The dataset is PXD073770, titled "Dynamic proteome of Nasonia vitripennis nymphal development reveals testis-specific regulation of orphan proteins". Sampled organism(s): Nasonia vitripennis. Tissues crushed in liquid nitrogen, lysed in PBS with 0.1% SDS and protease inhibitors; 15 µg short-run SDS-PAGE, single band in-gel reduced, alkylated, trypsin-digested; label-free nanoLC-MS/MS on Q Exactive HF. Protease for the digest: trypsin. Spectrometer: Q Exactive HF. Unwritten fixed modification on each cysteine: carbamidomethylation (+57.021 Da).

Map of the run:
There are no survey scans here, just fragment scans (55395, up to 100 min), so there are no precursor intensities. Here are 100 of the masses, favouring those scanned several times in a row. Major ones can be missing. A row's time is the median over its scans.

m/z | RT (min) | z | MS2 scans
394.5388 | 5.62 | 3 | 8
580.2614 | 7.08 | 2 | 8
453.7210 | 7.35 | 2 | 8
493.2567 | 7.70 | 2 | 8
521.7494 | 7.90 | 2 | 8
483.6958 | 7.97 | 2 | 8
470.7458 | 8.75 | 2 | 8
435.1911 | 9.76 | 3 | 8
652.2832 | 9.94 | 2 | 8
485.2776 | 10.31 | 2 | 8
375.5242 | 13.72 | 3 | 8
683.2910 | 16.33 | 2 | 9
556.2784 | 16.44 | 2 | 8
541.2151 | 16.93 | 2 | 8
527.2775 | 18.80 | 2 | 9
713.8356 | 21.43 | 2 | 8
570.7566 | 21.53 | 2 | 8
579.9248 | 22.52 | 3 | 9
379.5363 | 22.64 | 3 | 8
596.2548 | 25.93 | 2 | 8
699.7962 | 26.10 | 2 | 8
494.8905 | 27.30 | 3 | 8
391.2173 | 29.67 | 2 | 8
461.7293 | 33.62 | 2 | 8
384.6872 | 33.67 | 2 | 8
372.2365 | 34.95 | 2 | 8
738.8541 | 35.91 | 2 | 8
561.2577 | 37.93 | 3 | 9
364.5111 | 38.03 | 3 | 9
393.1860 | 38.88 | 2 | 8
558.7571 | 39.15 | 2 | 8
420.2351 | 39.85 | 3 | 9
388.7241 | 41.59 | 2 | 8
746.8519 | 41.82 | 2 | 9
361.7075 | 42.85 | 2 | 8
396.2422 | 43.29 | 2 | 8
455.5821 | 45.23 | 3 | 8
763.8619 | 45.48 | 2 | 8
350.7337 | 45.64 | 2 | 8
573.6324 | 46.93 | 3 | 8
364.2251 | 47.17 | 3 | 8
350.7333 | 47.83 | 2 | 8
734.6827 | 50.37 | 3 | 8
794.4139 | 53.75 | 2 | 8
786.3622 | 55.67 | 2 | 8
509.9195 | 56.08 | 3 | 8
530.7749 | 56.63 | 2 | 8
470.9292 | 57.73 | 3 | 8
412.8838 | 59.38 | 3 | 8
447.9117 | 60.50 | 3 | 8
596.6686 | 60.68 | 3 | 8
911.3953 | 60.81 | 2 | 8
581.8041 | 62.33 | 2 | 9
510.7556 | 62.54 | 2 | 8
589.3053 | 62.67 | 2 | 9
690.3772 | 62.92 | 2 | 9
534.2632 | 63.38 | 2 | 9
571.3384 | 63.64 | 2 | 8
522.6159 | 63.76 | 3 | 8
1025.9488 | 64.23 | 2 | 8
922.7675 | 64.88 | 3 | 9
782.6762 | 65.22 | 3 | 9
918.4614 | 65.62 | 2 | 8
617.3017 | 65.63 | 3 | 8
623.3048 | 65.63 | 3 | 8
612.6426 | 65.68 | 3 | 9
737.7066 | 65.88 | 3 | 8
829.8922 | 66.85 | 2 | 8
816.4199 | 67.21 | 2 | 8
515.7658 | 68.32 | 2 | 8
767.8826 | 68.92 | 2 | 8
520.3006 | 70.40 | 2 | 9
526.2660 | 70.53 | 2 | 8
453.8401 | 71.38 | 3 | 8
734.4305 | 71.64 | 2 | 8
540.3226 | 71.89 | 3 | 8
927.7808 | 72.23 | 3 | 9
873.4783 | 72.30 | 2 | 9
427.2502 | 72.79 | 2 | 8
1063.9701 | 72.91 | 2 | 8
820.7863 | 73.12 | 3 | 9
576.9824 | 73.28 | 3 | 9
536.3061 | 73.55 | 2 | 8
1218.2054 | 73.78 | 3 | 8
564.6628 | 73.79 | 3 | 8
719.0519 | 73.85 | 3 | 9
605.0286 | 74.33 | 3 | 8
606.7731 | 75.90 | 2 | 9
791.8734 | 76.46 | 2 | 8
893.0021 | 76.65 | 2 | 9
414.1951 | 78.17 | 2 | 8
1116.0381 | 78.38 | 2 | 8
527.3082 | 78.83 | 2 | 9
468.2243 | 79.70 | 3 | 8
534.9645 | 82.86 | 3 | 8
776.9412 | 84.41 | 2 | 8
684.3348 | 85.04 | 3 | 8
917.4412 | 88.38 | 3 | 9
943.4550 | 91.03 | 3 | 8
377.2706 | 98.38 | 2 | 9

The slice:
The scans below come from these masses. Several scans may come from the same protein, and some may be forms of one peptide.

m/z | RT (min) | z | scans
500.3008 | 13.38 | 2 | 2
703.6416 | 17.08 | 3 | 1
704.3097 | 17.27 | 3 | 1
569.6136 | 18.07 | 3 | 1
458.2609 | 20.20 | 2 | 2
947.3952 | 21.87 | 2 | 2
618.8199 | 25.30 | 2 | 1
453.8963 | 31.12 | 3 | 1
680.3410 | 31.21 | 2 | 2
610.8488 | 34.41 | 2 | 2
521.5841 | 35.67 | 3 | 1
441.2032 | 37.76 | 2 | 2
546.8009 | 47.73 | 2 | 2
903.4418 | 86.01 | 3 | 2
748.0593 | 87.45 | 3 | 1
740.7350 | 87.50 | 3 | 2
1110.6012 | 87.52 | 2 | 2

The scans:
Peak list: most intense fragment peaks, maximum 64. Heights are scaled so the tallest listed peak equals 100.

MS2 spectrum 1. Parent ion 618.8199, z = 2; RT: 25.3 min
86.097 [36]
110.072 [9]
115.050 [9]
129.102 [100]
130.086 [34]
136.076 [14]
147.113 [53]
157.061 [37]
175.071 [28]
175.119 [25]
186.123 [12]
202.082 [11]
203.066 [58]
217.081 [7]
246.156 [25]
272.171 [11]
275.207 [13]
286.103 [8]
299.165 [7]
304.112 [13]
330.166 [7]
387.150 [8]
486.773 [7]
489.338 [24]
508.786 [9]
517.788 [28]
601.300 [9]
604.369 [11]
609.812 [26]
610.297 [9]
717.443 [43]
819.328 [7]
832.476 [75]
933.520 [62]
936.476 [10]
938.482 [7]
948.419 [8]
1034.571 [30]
Identified fragments: 86.097 (L/I immonium); 129.102 (y1-H2O); 130.086 (y1-NH3); 147.113 (y1); 175.071 (a2); 203.066 (b2); 217.081 (int(DT)); 275.207 (y2); 286.103 (b3-H2O); 304.112 (b3); 330.166 (int(TDL)); 387.150 (b4-H2O); 489.338 (y4); 508.786 (y9-H2O^2+); 517.788 (y9^2+); 604.369 (y5); 609.812 (precursor-H2O^2+); 717.443 (y6); 832.476 (y7); 933.520 (y8); 1034.571 (y9)
Best hit: SDTTDLDTLKK
Probability: 99%
Other candidates: -
Source protein: Hsp90 co-chaperone Cdc37 (A0A7M7QWB7)

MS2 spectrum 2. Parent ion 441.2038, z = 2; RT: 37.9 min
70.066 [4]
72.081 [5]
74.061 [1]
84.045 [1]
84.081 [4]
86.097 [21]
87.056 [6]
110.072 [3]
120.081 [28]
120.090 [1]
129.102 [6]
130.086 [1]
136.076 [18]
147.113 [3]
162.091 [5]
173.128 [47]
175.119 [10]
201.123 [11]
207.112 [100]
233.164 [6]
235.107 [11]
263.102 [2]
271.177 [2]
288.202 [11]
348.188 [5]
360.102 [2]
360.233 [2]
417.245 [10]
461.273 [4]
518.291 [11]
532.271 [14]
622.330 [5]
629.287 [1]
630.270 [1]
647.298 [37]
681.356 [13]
Identified fragments: 84.045 (E-H2O immonium); 86.097 (L/I immonium); 120.081 (F immonium); 175.119 (y1); 207.112 (a2); 235.107 (b2); 263.102 (int(FD)); 271.177 (y2-NH3); 288.202 (y2); 360.102 (int(DDE)); 417.245 (y3); 532.271 (y4); 629.287 (y5-H2O); 630.270 (y5-NH3); 647.298 (y5)
Best hit: SFDDELR
Probability: 99%
Other candidates: -
Source protein: Hsp90 co-chaperone Cdc37 (A0A7M7QWB7)

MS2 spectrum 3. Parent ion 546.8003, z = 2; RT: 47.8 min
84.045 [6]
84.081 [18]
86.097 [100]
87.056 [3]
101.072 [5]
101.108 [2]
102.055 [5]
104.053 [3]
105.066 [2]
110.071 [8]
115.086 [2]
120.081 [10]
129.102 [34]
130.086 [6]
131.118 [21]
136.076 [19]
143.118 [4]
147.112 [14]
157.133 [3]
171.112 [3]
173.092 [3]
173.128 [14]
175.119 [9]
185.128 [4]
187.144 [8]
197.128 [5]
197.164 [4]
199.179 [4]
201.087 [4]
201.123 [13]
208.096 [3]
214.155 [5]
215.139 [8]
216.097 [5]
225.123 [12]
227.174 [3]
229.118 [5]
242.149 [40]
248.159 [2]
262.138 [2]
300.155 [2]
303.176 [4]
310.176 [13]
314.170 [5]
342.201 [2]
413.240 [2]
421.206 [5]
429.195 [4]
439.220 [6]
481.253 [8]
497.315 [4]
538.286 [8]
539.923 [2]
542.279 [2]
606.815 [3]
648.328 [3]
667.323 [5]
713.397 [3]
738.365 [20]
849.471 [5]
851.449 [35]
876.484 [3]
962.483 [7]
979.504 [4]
Identified fragments: 84.045 (E-H2O immonium); 84.081 (K-NH3 immonium); 86.097 (L/I immonium); 101.072 (Q immonium); 101.108 (K immonium); 102.055 (E immonium); 129.102 (y1-H2O); 130.086 (y1-NH3); 136.076 (Y immonium); 147.112 (y1); 157.133 (int(IA-CO)); 173.092 (int(AE-CO)); 185.128 (int(IA)); 201.087 (int(AE)); 201.123 (int(EV-CO)); 214.155 (a2); 225.123 (b2-NH3); 229.118 (int(EV)); 242.149 (b2); 300.155 (int(AEV)); 310.176 (y2); 314.170 (int(IAE)); 413.240 (int(IAEV)); 421.206 (y3-H2O); 429.195 (int(AEVE)); 439.220 (y3); 481.253 (y8-H2O^2+); 538.286 (y4); 667.323 (y5); 738.365 (y6); 851.449 (y7); 962.483 (y8-NH3); 979.504 (y8)
Best hit: IQIAEVEYK
Probability: 99%
Other candidates: -
Source protein: Hsp90 co-chaperone Cdc37 (A0A7M7QWB7)

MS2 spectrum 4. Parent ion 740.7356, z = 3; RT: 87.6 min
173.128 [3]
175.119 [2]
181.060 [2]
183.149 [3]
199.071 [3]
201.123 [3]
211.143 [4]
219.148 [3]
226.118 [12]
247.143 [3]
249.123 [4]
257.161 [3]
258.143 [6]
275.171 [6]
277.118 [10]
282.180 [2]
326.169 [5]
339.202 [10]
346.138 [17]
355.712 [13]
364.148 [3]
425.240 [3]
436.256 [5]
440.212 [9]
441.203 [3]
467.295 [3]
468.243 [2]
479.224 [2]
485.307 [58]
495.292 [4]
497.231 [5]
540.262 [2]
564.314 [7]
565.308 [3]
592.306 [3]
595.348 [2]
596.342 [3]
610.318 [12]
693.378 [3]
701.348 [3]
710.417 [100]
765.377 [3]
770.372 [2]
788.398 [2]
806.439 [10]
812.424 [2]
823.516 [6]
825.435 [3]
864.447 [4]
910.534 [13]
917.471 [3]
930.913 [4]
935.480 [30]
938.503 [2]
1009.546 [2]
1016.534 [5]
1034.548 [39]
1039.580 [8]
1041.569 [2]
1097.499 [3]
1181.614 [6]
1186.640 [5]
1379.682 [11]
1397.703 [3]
Identified fragments: 173.128 (int(SL-CO)); 183.149 (int(LP-CO)); 201.123 (int(SL)); 211.143 (int(LP)); 219.148 (int(VF-CO)); 226.118 (int(PQ)); 247.143 (int(VF)); 249.123 (int(FE-CO)); 257.161 (y2-H2O); 258.143 (y2-NH3); 275.171 (y2); 277.118 (int(FE)); 326.169 (int(LDP)); 339.202 (int(LPQ)); 346.138 (int(FES-H2O)); 355.712 (y6^2+); 364.148 (int(FES)); 425.240 (int(LDPV)); 436.256 (int(LPQP)); 440.212 (int(PGGLD)); 467.295 (y4-H2O); 485.307 (y4); 495.292 (b6); 564.314 (int(PQPLQ)); 592.306 (b7-H2O); 596.342 (y5-NH3); 610.318 (b7); 701.348 (int(PVEVFE)); 710.417 (y6); 806.439 (b9); 910.534 (y8); 917.471 (b10-H2O); 935.480 (b10); 1016.534 (b11-H2O); 1034.548 (b11); 1039.580 (y9); 1181.614 (b12); 1186.640 (y10); 1379.682 (b14-H2O); 1397.703 (b14)
Best hit: LGPGGLDPVEVFESLPQPLQK
Probability: 99%
Other candidates: -
Source protein: Hsp90 co-chaperone Cdc37 (A0A7M7QWB7)

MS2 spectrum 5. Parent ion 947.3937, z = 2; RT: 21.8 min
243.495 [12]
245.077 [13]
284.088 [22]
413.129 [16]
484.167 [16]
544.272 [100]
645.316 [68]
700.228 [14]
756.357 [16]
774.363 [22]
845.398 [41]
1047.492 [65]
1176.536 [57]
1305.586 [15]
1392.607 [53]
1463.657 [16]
Identified fragments: 245.077 (int(DE)); 284.088 (b3-H2O); 413.129 (b4-H2O); 484.167 (b5-H2O); 544.272 (y5); 645.316 (y6); 756.357 (y7-H2O); 774.363 (y7); 845.398 (y8); 1047.492 (y10); 1176.536 (y11); 1305.586 (y12); 1392.607 (y13); 1463.657 (y14)
Best hit: EGDEASEETTAETPDANK
Probability: 99%
Other candidates: -
Source protein: Hsp90 co-chaperone Cdc37 (A0A7M7QWB7)

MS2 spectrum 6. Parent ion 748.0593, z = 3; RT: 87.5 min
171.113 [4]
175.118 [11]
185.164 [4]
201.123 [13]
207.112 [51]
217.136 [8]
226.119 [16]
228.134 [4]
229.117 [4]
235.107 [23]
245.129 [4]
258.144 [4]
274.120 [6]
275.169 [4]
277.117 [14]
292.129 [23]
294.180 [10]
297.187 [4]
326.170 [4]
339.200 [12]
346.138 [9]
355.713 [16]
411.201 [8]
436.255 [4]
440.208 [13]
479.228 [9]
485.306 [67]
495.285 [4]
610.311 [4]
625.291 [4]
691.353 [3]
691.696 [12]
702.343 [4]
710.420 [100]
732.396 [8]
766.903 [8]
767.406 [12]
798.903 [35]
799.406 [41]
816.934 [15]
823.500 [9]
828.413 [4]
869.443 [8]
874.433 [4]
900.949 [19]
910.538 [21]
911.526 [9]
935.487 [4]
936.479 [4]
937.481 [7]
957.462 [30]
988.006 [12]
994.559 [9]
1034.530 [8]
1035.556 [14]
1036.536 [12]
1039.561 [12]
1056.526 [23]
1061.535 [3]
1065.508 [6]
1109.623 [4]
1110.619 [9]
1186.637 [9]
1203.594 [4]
Against scan 4, the neutral mass is about 21.97 Da heavier. Recurring here: scan 4's b7, y2, y4, y6, y6^2+, y8, y9 and y10. Shifted by that mass: that scan's b10 to 957.462, b11 to 1056.526, b12 to 1203.594.
Identified fragments: 171.113 (b2); 201.123 (int(SL)); 226.119 (int(PQ)); 228.134 (int(GGL)); 229.117 (int(LD)); 258.144 (y2-NH3); 275.169 (y2); 277.117 (int(FE)); 326.170 (int(LDP)); 339.200 (int(LPQ)); 355.713 (y6^2+); 436.255 (int(LPQP)); 485.306 (y4); 495.285 (b6); 610.311 (b7); 691.353 (y19^3+); 710.420 (y6); 816.934 (y14^2+); 823.500 (y7); 874.433 (y15^2+); 910.538 (y8); 957.462 (b10); 988.006 (y18^2+); 1036.536 (y19^2+); 1039.561 (y9); 1056.526 (b11); 1186.637 (y10); 1203.594 (b12)
Best hit: LGPGGLDPVEVFESLPQPLQK plus a sodium ion in place of a proton (+21.982 Da), site not determined
Probability: 90%
Other candidates: -
Source protein: Hsp90 co-chaperone Cdc37 (A0A7M7QWB7)

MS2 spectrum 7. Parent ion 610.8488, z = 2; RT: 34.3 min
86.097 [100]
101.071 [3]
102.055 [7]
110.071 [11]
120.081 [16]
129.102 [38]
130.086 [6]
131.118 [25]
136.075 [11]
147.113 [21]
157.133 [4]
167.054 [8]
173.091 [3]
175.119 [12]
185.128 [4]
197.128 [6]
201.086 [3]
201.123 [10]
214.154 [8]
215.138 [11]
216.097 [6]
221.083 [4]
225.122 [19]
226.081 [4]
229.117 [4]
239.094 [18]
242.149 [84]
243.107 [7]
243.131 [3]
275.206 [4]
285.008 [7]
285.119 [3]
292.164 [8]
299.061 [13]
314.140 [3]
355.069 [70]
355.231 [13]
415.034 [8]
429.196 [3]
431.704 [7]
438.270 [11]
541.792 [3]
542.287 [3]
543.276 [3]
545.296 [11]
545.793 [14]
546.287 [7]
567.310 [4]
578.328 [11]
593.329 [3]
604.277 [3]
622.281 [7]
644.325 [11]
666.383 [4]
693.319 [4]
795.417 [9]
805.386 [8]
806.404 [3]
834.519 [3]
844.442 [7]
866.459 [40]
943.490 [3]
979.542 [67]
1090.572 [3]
Relative to scan 3, this peptide measures about 128.10 Da heavier. Shared peaks include scan 3's b2 and y1. Moved by the same mass: that scan's y2 to 438.270 (y3 here), y3 to 567.310 (y4 here), y4 to 666.383 (y5 here), y5 to 795.417 (y6 here), y6 to 866.459 (y7 here).
Identified fragments: 86.097 (L/I immonium); 101.071 (Q immonium); 102.055 (E immonium); 129.102 (y1-H2O); 130.086 (y1-NH3); 136.075 (Y immonium); 147.113 (y1); 157.133 (int(IA-CO)); 173.091 (int(AE-CO)); 185.128 (int(IA)); 201.086 (int(AE)); 201.123 (int(EV-CO)); 214.154 (a2); 225.122 (b2-NH3); 229.117 (int(EV)); 242.149 (b2); 275.206 (y2); 292.164 (int(YK)); 355.231 (b3); 429.196 (int(AEVE)); 438.270 (y3); 545.296 (y9-H2O^2+); 545.793 (y9-NH3^2+); 567.310 (y4); 666.383 (y5); 795.417 (y6); 866.459 (y7); 979.542 (y8); 1090.572 (y9-NH3)
Best hit: IQIAEVEYKK
Probability: 99%
Other candidates: -
Source protein: Hsp90 co-chaperone Cdc37 (A0A7M7QWB7)

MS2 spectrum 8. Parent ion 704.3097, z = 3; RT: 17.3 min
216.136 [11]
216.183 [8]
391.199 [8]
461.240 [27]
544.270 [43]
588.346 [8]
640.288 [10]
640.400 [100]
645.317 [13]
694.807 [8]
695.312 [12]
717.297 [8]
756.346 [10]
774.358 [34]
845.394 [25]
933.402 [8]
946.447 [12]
Identified fragments: 216.136 (b2); 544.270 (y5); 645.317 (y6); 717.297 (b7); 756.346 (y7-H2O); 774.358 (y7); 845.394 (y8); 946.447 (y9)
Best hit: SKEGDEASEETTAETPDANK selected as M+2
Probability: 90%
Other candidates: -
Source protein: Hsp90 co-chaperone Cdc37 (A0A7M7QWB7)

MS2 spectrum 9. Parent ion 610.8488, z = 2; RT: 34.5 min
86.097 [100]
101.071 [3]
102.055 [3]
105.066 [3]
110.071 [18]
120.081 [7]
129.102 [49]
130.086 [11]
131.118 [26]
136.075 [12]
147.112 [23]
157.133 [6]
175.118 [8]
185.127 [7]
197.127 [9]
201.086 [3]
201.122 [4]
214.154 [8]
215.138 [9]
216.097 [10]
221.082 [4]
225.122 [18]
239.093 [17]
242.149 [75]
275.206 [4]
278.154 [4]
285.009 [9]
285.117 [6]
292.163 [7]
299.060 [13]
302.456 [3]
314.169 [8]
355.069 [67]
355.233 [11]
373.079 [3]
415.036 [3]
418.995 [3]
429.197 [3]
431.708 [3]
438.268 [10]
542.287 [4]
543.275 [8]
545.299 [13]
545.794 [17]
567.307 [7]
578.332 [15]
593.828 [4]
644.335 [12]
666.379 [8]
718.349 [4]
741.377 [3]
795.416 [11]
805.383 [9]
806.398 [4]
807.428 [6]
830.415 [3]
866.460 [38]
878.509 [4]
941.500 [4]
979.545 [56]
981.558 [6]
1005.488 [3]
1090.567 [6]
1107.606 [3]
Same precursor as scan 7 and at about the same time. The peaks in common include scan 7's y1, y2, y3, y4, y5, y6, y7 and y8.
Identified fragments: 86.097 (L/I immonium); 101.071 (Q immonium); 102.055 (E immonium); 129.102 (y1-H2O); 130.086 (y1-NH3); 136.075 (Y immonium); 147.112 (y1); 157.133 (int(IA-CO)); 185.127 (int(IA)); 201.086 (int(AE)); 214.154 (a2); 225.122 (b2-NH3); 242.149 (b2); 275.206 (y2); 292.163 (int(YK)); 314.169 (int(IAE)); 355.233 (b3); 429.197 (int(AEVE)); 438.268 (y3); 545.299 (y9-H2O^2+); 545.794 (y9-NH3^2+); 567.307 (y4); 666.379 (y5); 795.416 (y6); 866.460 (y7); 979.545 (y8); 1090.567 (y9-NH3); 1107.606 (y9)
Best hit: IQIAEVEYKK
Probability: 99%
Other candidates: -
Source protein: Hsp90 co-chaperone Cdc37 (A0A7M7QWB7)

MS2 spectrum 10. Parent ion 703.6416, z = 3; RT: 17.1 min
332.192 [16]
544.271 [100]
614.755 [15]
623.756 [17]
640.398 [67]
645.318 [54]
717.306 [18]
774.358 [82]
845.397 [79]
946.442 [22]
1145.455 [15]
Compared with scan 5, this peptide measures about 215.13 Da heavier. Shared peaks include scan 5's y5, y6, y7 and y8.
Identified fragments: 332.192 (y3); 544.271 (y5); 623.756 (b12-H2O^2+); 645.318 (y6); 717.306 (b7); 774.358 (y7); 845.397 (y8); 946.442 (y9); 1145.455 (b11-H2O)
Best hit: SKEGDEASEETTAETPDANK
Probability: 90%
Other candidates: -
Source protein: Hsp90 co-chaperone Cdc37 (A0A7M7QWB7)

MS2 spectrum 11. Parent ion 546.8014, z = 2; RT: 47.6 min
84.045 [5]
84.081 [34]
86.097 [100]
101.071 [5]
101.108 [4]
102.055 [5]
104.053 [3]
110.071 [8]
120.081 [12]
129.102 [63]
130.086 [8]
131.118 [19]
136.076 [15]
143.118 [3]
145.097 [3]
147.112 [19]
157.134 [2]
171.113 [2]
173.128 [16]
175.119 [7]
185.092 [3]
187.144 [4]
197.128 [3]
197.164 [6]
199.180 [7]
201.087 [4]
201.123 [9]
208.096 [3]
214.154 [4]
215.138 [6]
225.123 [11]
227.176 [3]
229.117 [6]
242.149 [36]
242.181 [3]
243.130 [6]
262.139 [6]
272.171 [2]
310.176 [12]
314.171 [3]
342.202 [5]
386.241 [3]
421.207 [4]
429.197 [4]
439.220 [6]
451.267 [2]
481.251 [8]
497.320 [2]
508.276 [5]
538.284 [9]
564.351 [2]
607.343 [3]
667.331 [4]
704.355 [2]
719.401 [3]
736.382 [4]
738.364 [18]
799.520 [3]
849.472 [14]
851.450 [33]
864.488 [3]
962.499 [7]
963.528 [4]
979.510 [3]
The same precursor as scan 3 and at about the same time. Shared peaks include scan 3's y1, y2, y3, y4, y5, y6, y7 and y8.
Identified fragments: 84.045 (E-H2O immonium); 84.081 (K-NH3 immonium); 86.097 (L/I immonium); 101.071 (Q immonium); 101.108 (K immonium); 102.055 (E immonium); 129.102 (y1-H2O); 130.086 (y1-NH3); 136.076 (Y immonium); 147.112 (y1); 201.087 (int(AE)); 201.123 (int(EV-CO)); 214.154 (a2); 225.123 (b2-NH3); 229.117 (int(EV)); 242.149 (b2); 310.176 (y2); 314.171 (int(IAE)); 421.207 (y3-H2O); 429.197 (int(AEVE)); 439.220 (y3); 481.251 (y8-H2O^2+); 538.284 (y4); 667.331 (y5); 738.364 (y6); 851.450 (y7); 979.510 (y8)
Best hit: IQIAEVEYK
Probability: 99%
Other candidates: -
Source protein: Hsp90 co-chaperone Cdc37 (A0A7M7QWB7)
Apparently also in the isolation window: KILEVFVDK (2+), giving 262.139 (y2); 508.276 (y4); 607.343 (y5); 736.382 (y6); 849.472 (y7)

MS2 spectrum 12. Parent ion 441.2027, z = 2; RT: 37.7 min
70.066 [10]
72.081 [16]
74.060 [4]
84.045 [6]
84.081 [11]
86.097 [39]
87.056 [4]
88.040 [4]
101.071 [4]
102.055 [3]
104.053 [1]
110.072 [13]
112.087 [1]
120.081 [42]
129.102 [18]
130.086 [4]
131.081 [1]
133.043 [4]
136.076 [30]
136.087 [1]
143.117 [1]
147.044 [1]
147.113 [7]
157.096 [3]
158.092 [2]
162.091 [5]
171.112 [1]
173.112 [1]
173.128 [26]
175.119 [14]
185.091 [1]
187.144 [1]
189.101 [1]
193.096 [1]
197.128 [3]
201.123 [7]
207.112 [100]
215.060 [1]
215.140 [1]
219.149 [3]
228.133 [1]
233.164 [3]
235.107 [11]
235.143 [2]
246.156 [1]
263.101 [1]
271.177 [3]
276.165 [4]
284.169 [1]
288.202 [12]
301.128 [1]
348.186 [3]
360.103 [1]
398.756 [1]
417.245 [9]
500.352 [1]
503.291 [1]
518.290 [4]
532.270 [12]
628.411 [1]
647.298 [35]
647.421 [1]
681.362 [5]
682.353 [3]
The same precursor as scan 2 and at about the same time. Recurring here: scan 2's b2, y1, y2, y3, y4 and y5.
Identified fragments: 84.045 (E-H2O immonium); 86.097 (L/I immonium); 88.040 (D immonium); 102.055 (E immonium); 112.087 (R-NH3 immonium); 120.081 (F immonium); 158.092 (y1-NH3); 175.119 (y1); 207.112 (a2); 235.107 (b2); 263.101 (int(FD)); 271.177 (y2-NH3); 288.202 (y2); 360.103 (int(DDE)); 417.245 (y3); 532.270 (y4); 647.298 (y5)
Best hit: SFDDELR
Probability: 99%
Other candidates: -
Source protein: Hsp90 co-chaperone Cdc37 (A0A7M7QWB7)

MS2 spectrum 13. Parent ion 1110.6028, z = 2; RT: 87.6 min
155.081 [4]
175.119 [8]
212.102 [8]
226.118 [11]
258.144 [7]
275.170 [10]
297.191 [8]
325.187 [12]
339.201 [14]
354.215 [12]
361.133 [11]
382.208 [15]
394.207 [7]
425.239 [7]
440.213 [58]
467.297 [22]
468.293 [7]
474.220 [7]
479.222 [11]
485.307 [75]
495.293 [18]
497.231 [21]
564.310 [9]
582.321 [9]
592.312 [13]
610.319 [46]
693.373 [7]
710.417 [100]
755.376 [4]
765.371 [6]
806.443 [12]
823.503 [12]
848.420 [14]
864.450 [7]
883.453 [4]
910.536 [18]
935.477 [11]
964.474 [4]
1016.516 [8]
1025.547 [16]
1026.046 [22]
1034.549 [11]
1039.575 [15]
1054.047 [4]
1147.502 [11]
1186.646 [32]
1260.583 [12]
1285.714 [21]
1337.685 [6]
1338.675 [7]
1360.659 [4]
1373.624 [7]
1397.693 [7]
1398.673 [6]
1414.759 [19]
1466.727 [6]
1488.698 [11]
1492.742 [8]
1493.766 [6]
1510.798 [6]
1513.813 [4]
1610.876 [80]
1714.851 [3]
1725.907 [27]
The same neutral mass as scan 4, at another charge and at about the same time. The peaks in common include scan 4's b11, b14, y2, y4, y6, y8, y9 and y10.
Identified fragments: 155.081 (int(GP)); 212.102 (int(GPG)); 226.118 (int(PQ)); 258.144 (y2-NH3); 275.170 (y2); 297.191 (a4); 325.187 (b4); 339.201 (int(LPQ)); 354.215 (a5); 382.208 (b5); 425.239 (int(LDPV)); 440.213 (int(PGGLD)); 467.297 (y4-H2O); 485.307 (y4); 495.293 (b6); 564.310 (int(PQPLQ)); 582.321 (a7); 592.312 (b7-H2O); 610.319 (b7); 710.417 (y6); 806.443 (b9); 823.503 (y7); 910.536 (y8); 935.477 (b10); 1025.547 (y19^2+); 1026.046 (y19^2+ 13C); 1034.549 (b11); 1039.575 (y9); 1054.047 (y20^2+); 1186.646 (y10); 1285.714 (y11); 1397.693 (b14); 1414.759 (y12); 1513.813 (y13); 1610.876 (y14); 1725.907 (y15)
Best hit: LGPGGLDPVEVFESLPQPLQK
Probability: 99%
Other candidates: -
Source protein: Hsp90 co-chaperone Cdc37 (A0A7M7QWB7)

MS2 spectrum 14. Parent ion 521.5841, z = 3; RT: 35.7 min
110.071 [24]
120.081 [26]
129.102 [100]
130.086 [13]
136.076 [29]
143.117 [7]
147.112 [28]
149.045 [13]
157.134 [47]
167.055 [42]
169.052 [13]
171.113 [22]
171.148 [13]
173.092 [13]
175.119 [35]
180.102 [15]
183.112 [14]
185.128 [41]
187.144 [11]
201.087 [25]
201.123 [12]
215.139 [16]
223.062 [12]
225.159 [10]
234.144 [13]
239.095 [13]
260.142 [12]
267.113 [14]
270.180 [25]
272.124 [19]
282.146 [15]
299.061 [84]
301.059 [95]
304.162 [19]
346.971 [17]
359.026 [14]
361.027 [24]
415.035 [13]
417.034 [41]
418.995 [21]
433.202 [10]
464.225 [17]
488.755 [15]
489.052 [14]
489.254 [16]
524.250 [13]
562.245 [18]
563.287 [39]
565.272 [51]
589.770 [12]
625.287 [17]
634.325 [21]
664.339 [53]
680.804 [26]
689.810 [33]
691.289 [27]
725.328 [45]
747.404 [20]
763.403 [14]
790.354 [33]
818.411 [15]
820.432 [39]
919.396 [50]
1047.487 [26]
Identified fragments: 157.134 (a2); 175.119 (y1); 185.128 (b2); 272.124 (int(AEA)); 304.162 (y2); 433.202 (y3); 524.250 (y8^2+); 562.245 (y4); 589.770 (y9^2+); 625.287 (y10^2+); 680.804 (y11-H2O^2+); 689.810 (y11^2+); 691.289 (y5); 725.328 (y12^2+); 790.354 (y6); 919.396 (y7); 1047.487 (y8)
Best hit: IAEAMKEVEEEER
Probability: 99%
Other candidates: -
Source protein: Hsp90 co-chaperone Cdc37 (A0A7M7QWB7)
Apparently also in the isolation window: M[Oxidation]QKEITALAPSTMK (3+), giving 147.112 (y1); 563.287 (y5); 634.325 (y6); 747.404 (y7); 818.411 (b7)

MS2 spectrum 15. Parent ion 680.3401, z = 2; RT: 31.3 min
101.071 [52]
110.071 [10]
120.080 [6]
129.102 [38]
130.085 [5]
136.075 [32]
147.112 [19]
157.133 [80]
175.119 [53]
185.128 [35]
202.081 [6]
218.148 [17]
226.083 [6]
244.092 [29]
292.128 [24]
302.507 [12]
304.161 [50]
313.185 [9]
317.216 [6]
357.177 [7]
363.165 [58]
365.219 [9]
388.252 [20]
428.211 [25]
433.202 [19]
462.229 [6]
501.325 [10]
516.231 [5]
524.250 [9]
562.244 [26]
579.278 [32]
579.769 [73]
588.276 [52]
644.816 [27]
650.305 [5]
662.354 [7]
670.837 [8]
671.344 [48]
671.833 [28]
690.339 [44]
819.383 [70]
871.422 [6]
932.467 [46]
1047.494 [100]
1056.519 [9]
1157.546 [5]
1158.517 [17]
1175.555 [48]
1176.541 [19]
Identified fragments: 101.071 (Q immonium); 157.133 (a2); 175.119 (y1); 185.128 (b2); 244.092 (int(QD)); 304.161 (y2); 313.185 (b3); 357.177 (int(LQD)); 428.211 (b4); 433.202 (y3); 516.231 (int(EKEE)); 524.250 (y8^2+); 562.244 (y4); 579.278 (y9-H2O^2+); 579.769 (y9-NH3^2+); 588.276 (y9^2+); 644.816 (y10^2+); 671.833 (precursor-NH3^2+); 690.339 (y5); 819.383 (y6); 932.467 (y7); 1047.494 (y8); 1056.519 (b9); 1157.546 (y9-H2O); 1158.517 (y9-NH3); 1175.555 (y9)
Best hit: ALQDLEKEEER
Probability: 99%
Other candidates: -
Source protein: Hsp90 co-chaperone Cdc37 (A0A7M7QWB7)

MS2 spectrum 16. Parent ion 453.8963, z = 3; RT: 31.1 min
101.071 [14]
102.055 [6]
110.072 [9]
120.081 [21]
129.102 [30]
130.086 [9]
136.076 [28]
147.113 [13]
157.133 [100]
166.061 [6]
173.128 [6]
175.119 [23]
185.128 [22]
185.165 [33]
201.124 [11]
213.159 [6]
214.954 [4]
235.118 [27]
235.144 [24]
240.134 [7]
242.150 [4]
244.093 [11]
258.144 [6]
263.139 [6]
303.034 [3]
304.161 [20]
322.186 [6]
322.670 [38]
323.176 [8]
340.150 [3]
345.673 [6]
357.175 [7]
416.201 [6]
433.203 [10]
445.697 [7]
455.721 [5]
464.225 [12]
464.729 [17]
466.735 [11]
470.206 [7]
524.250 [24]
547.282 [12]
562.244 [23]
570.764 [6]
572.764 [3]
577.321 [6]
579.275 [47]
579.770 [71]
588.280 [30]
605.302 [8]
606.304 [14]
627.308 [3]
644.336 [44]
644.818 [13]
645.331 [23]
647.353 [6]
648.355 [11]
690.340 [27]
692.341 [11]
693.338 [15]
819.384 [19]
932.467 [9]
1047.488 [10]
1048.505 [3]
Same neutral mass as scan 15, at another charge and at about the same time. Shared peaks include scan 15's y4, y5, y6, y7, y8, y8^2+, y9^2+ and y10^2+.
Identified fragments: 101.071 (Q immonium); 102.055 (E immonium); 157.133 (a2); 175.119 (y1); 185.128 (b2); 240.134 (int(EK-H2O)); 242.150 (int(LQ)); 244.093 (int(QD)); 258.144 (int(EK)); 304.161 (y2); 345.673 (y5^2+); 357.175 (int(LQD)); 433.203 (y3); 466.735 (y7^2+); 524.250 (y8^2+); 562.244 (y4); 579.275 (y9-H2O^2+); 579.770 (y9-NH3^2+); 588.280 (y9^2+); 644.818 (y10^2+); 690.340 (y5); 819.384 (y6); 932.467 (y7); 1047.488 (y8)
Best hit: ALQDLEKEEER
Probability: 99%
Other candidates: -
Source protein: Hsp90 co-chaperone Cdc37 (A0A7M7QWB7)

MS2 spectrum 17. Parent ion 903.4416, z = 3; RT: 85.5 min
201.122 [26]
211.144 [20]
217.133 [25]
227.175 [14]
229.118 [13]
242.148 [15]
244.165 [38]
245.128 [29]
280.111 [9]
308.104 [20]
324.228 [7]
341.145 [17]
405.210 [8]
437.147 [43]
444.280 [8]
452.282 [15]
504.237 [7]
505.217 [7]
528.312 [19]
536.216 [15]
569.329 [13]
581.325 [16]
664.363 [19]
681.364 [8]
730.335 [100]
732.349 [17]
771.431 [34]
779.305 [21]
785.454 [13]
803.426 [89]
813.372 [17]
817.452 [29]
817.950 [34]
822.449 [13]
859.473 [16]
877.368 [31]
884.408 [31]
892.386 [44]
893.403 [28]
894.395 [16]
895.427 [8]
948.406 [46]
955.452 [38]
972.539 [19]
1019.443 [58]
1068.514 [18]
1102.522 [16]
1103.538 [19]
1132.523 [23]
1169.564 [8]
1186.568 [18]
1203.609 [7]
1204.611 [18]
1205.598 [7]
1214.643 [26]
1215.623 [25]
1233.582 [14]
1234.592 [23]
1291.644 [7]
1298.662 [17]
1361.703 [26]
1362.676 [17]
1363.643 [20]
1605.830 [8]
Identified fragments: 280.111 (a2); 308.104 (b2); 324.228 (int(IPL)); 437.147 (b3); 452.282 (int(PLLQ)); 504.237 (y4); 536.216 (b4); 581.325 (int(PLLQE)); 730.335 (y6); 779.305 (b6); 813.372 (y7-CH4SO); 877.368 (y7); 884.408 (y8-CH4SO); 892.386 (b7); 948.406 (y8); 1019.443 (y9); 1102.522 (b9); 1132.523 (y10); 1233.582 (y11); 1234.592 (y11 13C)
Best hit: CFEVQDIPLLQETIAAM[Oxidation]PEEEAR selected as M+3
Probability: 90%
Other candidates: -
Source protein: Hsp90 co-chaperone Cdc37 (A0A7M7QWB7)

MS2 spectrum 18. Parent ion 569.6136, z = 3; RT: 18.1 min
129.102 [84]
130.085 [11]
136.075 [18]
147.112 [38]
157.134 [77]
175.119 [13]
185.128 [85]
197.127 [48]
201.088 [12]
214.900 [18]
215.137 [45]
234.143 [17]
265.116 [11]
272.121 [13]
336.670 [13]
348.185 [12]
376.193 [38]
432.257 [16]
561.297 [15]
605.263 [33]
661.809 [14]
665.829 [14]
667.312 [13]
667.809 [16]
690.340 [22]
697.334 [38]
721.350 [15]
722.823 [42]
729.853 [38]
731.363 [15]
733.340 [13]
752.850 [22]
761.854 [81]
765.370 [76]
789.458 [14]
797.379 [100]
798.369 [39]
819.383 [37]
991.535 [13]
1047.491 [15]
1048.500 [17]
Compared with scan 14, the neutral mass is about 144.09 Da heavier. Shared peaks include that scan's b2. Moved by the same mass, divided by the ion's charge: that scan's y9^2+ to 661.809 (y10^2+ here), y10^2+ to 697.334 (y11^2+ here), y11^2+ to 761.854 (y12^2+ here), y12^2+ to 797.379 (y13^2+ here).
Identified fragments: 129.102 (y1-H2O); 130.085 (y1-NH3); 147.112 (y1); 157.134 (a2); 185.128 (b2); 201.088 (int(AE)); 272.121 (int(AEA)); 336.670 (y5-H2O^2+); 432.257 (y3); 561.297 (y4); 661.809 (y10^2+); 690.340 (y5); 697.334 (y11^2+); 729.853 (y12-CH4SO^2+); 752.850 (y12-H2O^2+); 761.854 (y12^2+); 765.370 (y13-CH4SO^2+); 797.379 (y13^2+); 819.383 (y6); 1047.491 (y8); 1048.500 (y8 13C)
Best hit: IAEAM[Oxidation]KEVEEEERK
Probability: 99%
Other candidates: -
Source protein: Hsp90 co-chaperone Cdc37 (A0A7M7QWB7)

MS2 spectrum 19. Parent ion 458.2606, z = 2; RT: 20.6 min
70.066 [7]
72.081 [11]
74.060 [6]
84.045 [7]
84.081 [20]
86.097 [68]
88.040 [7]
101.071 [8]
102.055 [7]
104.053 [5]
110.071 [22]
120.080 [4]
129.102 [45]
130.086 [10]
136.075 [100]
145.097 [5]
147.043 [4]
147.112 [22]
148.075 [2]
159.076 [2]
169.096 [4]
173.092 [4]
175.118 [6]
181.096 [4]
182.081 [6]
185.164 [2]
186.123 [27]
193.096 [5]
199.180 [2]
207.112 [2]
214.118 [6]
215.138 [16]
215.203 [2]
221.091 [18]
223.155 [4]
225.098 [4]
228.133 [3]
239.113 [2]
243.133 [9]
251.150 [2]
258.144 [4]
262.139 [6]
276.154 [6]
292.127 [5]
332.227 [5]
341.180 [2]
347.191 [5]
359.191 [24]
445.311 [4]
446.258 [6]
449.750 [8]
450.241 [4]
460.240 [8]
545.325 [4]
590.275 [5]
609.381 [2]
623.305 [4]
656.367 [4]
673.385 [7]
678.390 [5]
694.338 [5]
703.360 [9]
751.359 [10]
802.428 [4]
Identified fragments: 72.081 (V immonium); 84.045 (E-H2O immonium); 84.081 (K-NH3 immonium); 86.097 (L/I immonium); 101.071 (Q immonium); 102.055 (E immonium); 129.102 (y1-H2O); 130.086 (y1-NH3); 147.112 (y1); 215.138 (a2); 243.133 (b2); 258.144 (y2-H2O); 276.154 (y2); 347.191 (y3); 446.258 (y4); 449.750 (precursor-NH3^2+); 545.325 (y5); 673.385 (y6); 802.428 (y7)
Best hit: IEQVVAEK
Probability: 99%
Other candidates: -
Source protein: Thioredoxin domain-containing protein (100115610, A0A7M7G2E9)
Apparently also in the isolation window: YGAYTPDK (2+), giving 221.091 (b2); 262.139 (y2); 292.127 (b3); 359.191 (y3); 460.240 (y4); 694.338 (y6); 751.359 (y7)

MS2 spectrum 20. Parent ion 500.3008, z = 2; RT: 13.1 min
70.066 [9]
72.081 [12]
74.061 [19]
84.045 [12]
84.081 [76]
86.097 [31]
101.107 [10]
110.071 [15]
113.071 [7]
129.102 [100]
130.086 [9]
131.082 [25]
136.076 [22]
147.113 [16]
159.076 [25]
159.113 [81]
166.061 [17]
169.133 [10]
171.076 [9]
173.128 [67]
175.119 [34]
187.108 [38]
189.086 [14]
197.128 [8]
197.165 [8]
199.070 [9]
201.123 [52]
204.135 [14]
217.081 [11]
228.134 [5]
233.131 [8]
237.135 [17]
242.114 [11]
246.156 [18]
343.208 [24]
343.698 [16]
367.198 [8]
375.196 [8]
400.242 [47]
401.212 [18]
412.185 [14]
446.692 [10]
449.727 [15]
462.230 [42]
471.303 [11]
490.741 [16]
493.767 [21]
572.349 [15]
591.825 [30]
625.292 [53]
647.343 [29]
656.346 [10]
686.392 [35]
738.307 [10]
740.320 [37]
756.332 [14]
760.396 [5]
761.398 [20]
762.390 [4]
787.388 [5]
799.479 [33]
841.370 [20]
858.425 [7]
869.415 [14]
Identified fragments: 70.066 (P immonium); 72.081 (V immonium); 74.061 (a1); 84.081 (K-NH3 immonium); 86.097 (L/I immonium); 101.107 (K immonium); 173.128 (a2); 175.119 (y1); 201.123 (b2); 246.156 (y2); 343.208 (y3); 343.698 (y6^2+); 400.242 (y7^2+); 471.303 (y4); 572.349 (y5); 686.392 (y6); 799.479 (y7)
Best hit: TVINTKPAR
Probability: 99%
Other candidates: -
Source protein: Hsp90 co-chaperone Cdc37 (A0A7M7QWB7)
Apparently also in the isolation window: ASTDYSEAR (2+), giving 159.076 (b2); 375.196 (y3); 462.230 (y4); 625.292 (y5); 740.320 (y6); 841.370 (y7)

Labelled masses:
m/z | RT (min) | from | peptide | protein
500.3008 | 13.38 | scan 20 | TVINTKPAR | Hsp90 co-chaperone Cdc37 (A0A7M7QWB7)
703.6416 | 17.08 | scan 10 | SKEGDEASEETTAETPDANK | Hsp90 co-chaperone Cdc37 (A0A7M7QWB7)
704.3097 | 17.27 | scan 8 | SKEGDEASEETTAETPDANK selected as M+2 | Hsp90 co-chaperone Cdc37 (A0A7M7QWB7)
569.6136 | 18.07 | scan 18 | IAEAM[Oxidation]KEVEEEERK | Hsp90 co-chaperone Cdc37 (A0A7M7QWB7)
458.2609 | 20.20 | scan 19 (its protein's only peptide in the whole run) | IEQVVAEK | Thioredoxin domain-containing protein (A0A7M7G2E9) (rests on one peptide)
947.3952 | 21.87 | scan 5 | EGDEASEETTAETPDANK | Hsp90 co-chaperone Cdc37 (A0A7M7QWB7)
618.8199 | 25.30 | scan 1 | SDTTDLDTLKK | Hsp90 co-chaperone Cdc37 (A0A7M7QWB7)
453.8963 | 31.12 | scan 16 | ALQDLEKEEER | Hsp90 co-chaperone Cdc37 (A0A7M7QWB7)
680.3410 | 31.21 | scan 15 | ALQDLEKEEER | Hsp90 co-chaperone Cdc37 (A0A7M7QWB7)
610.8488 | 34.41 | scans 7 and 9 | IQIAEVEYKK | Hsp90 co-chaperone Cdc37 (A0A7M7QWB7)
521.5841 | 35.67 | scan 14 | IAEAMKEVEEEER | Hsp90 co-chaperone Cdc37 (A0A7M7QWB7)
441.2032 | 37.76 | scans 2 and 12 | SFDDELR | Hsp90 co-chaperone Cdc37 (A0A7M7QWB7)
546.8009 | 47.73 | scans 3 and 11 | IQIAEVEYK | Hsp90 co-chaperone Cdc37 (A0A7M7QWB7)
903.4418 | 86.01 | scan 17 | CFEVQDIPLLQETIAAM[Oxidation]PEEEAR selected as M+3 | Hsp90 co-chaperone Cdc37 (A0A7M7QWB7)
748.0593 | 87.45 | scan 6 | LGPGGLDPVEVFESLPQPLQK with a sodium ion in place of a proton (+21.982 Da) (unlocalised) | Hsp90 co-chaperone Cdc37 (A0A7M7QWB7)
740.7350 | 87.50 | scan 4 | LGPGGLDPVEVFESLPQPLQK | Hsp90 co-chaperone Cdc37 (A0A7M7QWB7)
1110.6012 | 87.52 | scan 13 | LGPGGLDPVEVFESLPQPLQK | Hsp90 co-chaperone Cdc37 (A0A7M7QWB7)

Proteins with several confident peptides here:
- Scans 1, 2, 3, 4, 5, 6, 7, 8, 9, 10, 11, 12, 13, 14, 15, 16, 17, 18 and 20: 12 peptides of Hsp90 co-chaperone Cdc37 (A0A7M7QWB7). These scans cover residues 76-97, 127-135, 244-260, 274-287, 290-333 and 352-371 of its 390 residues.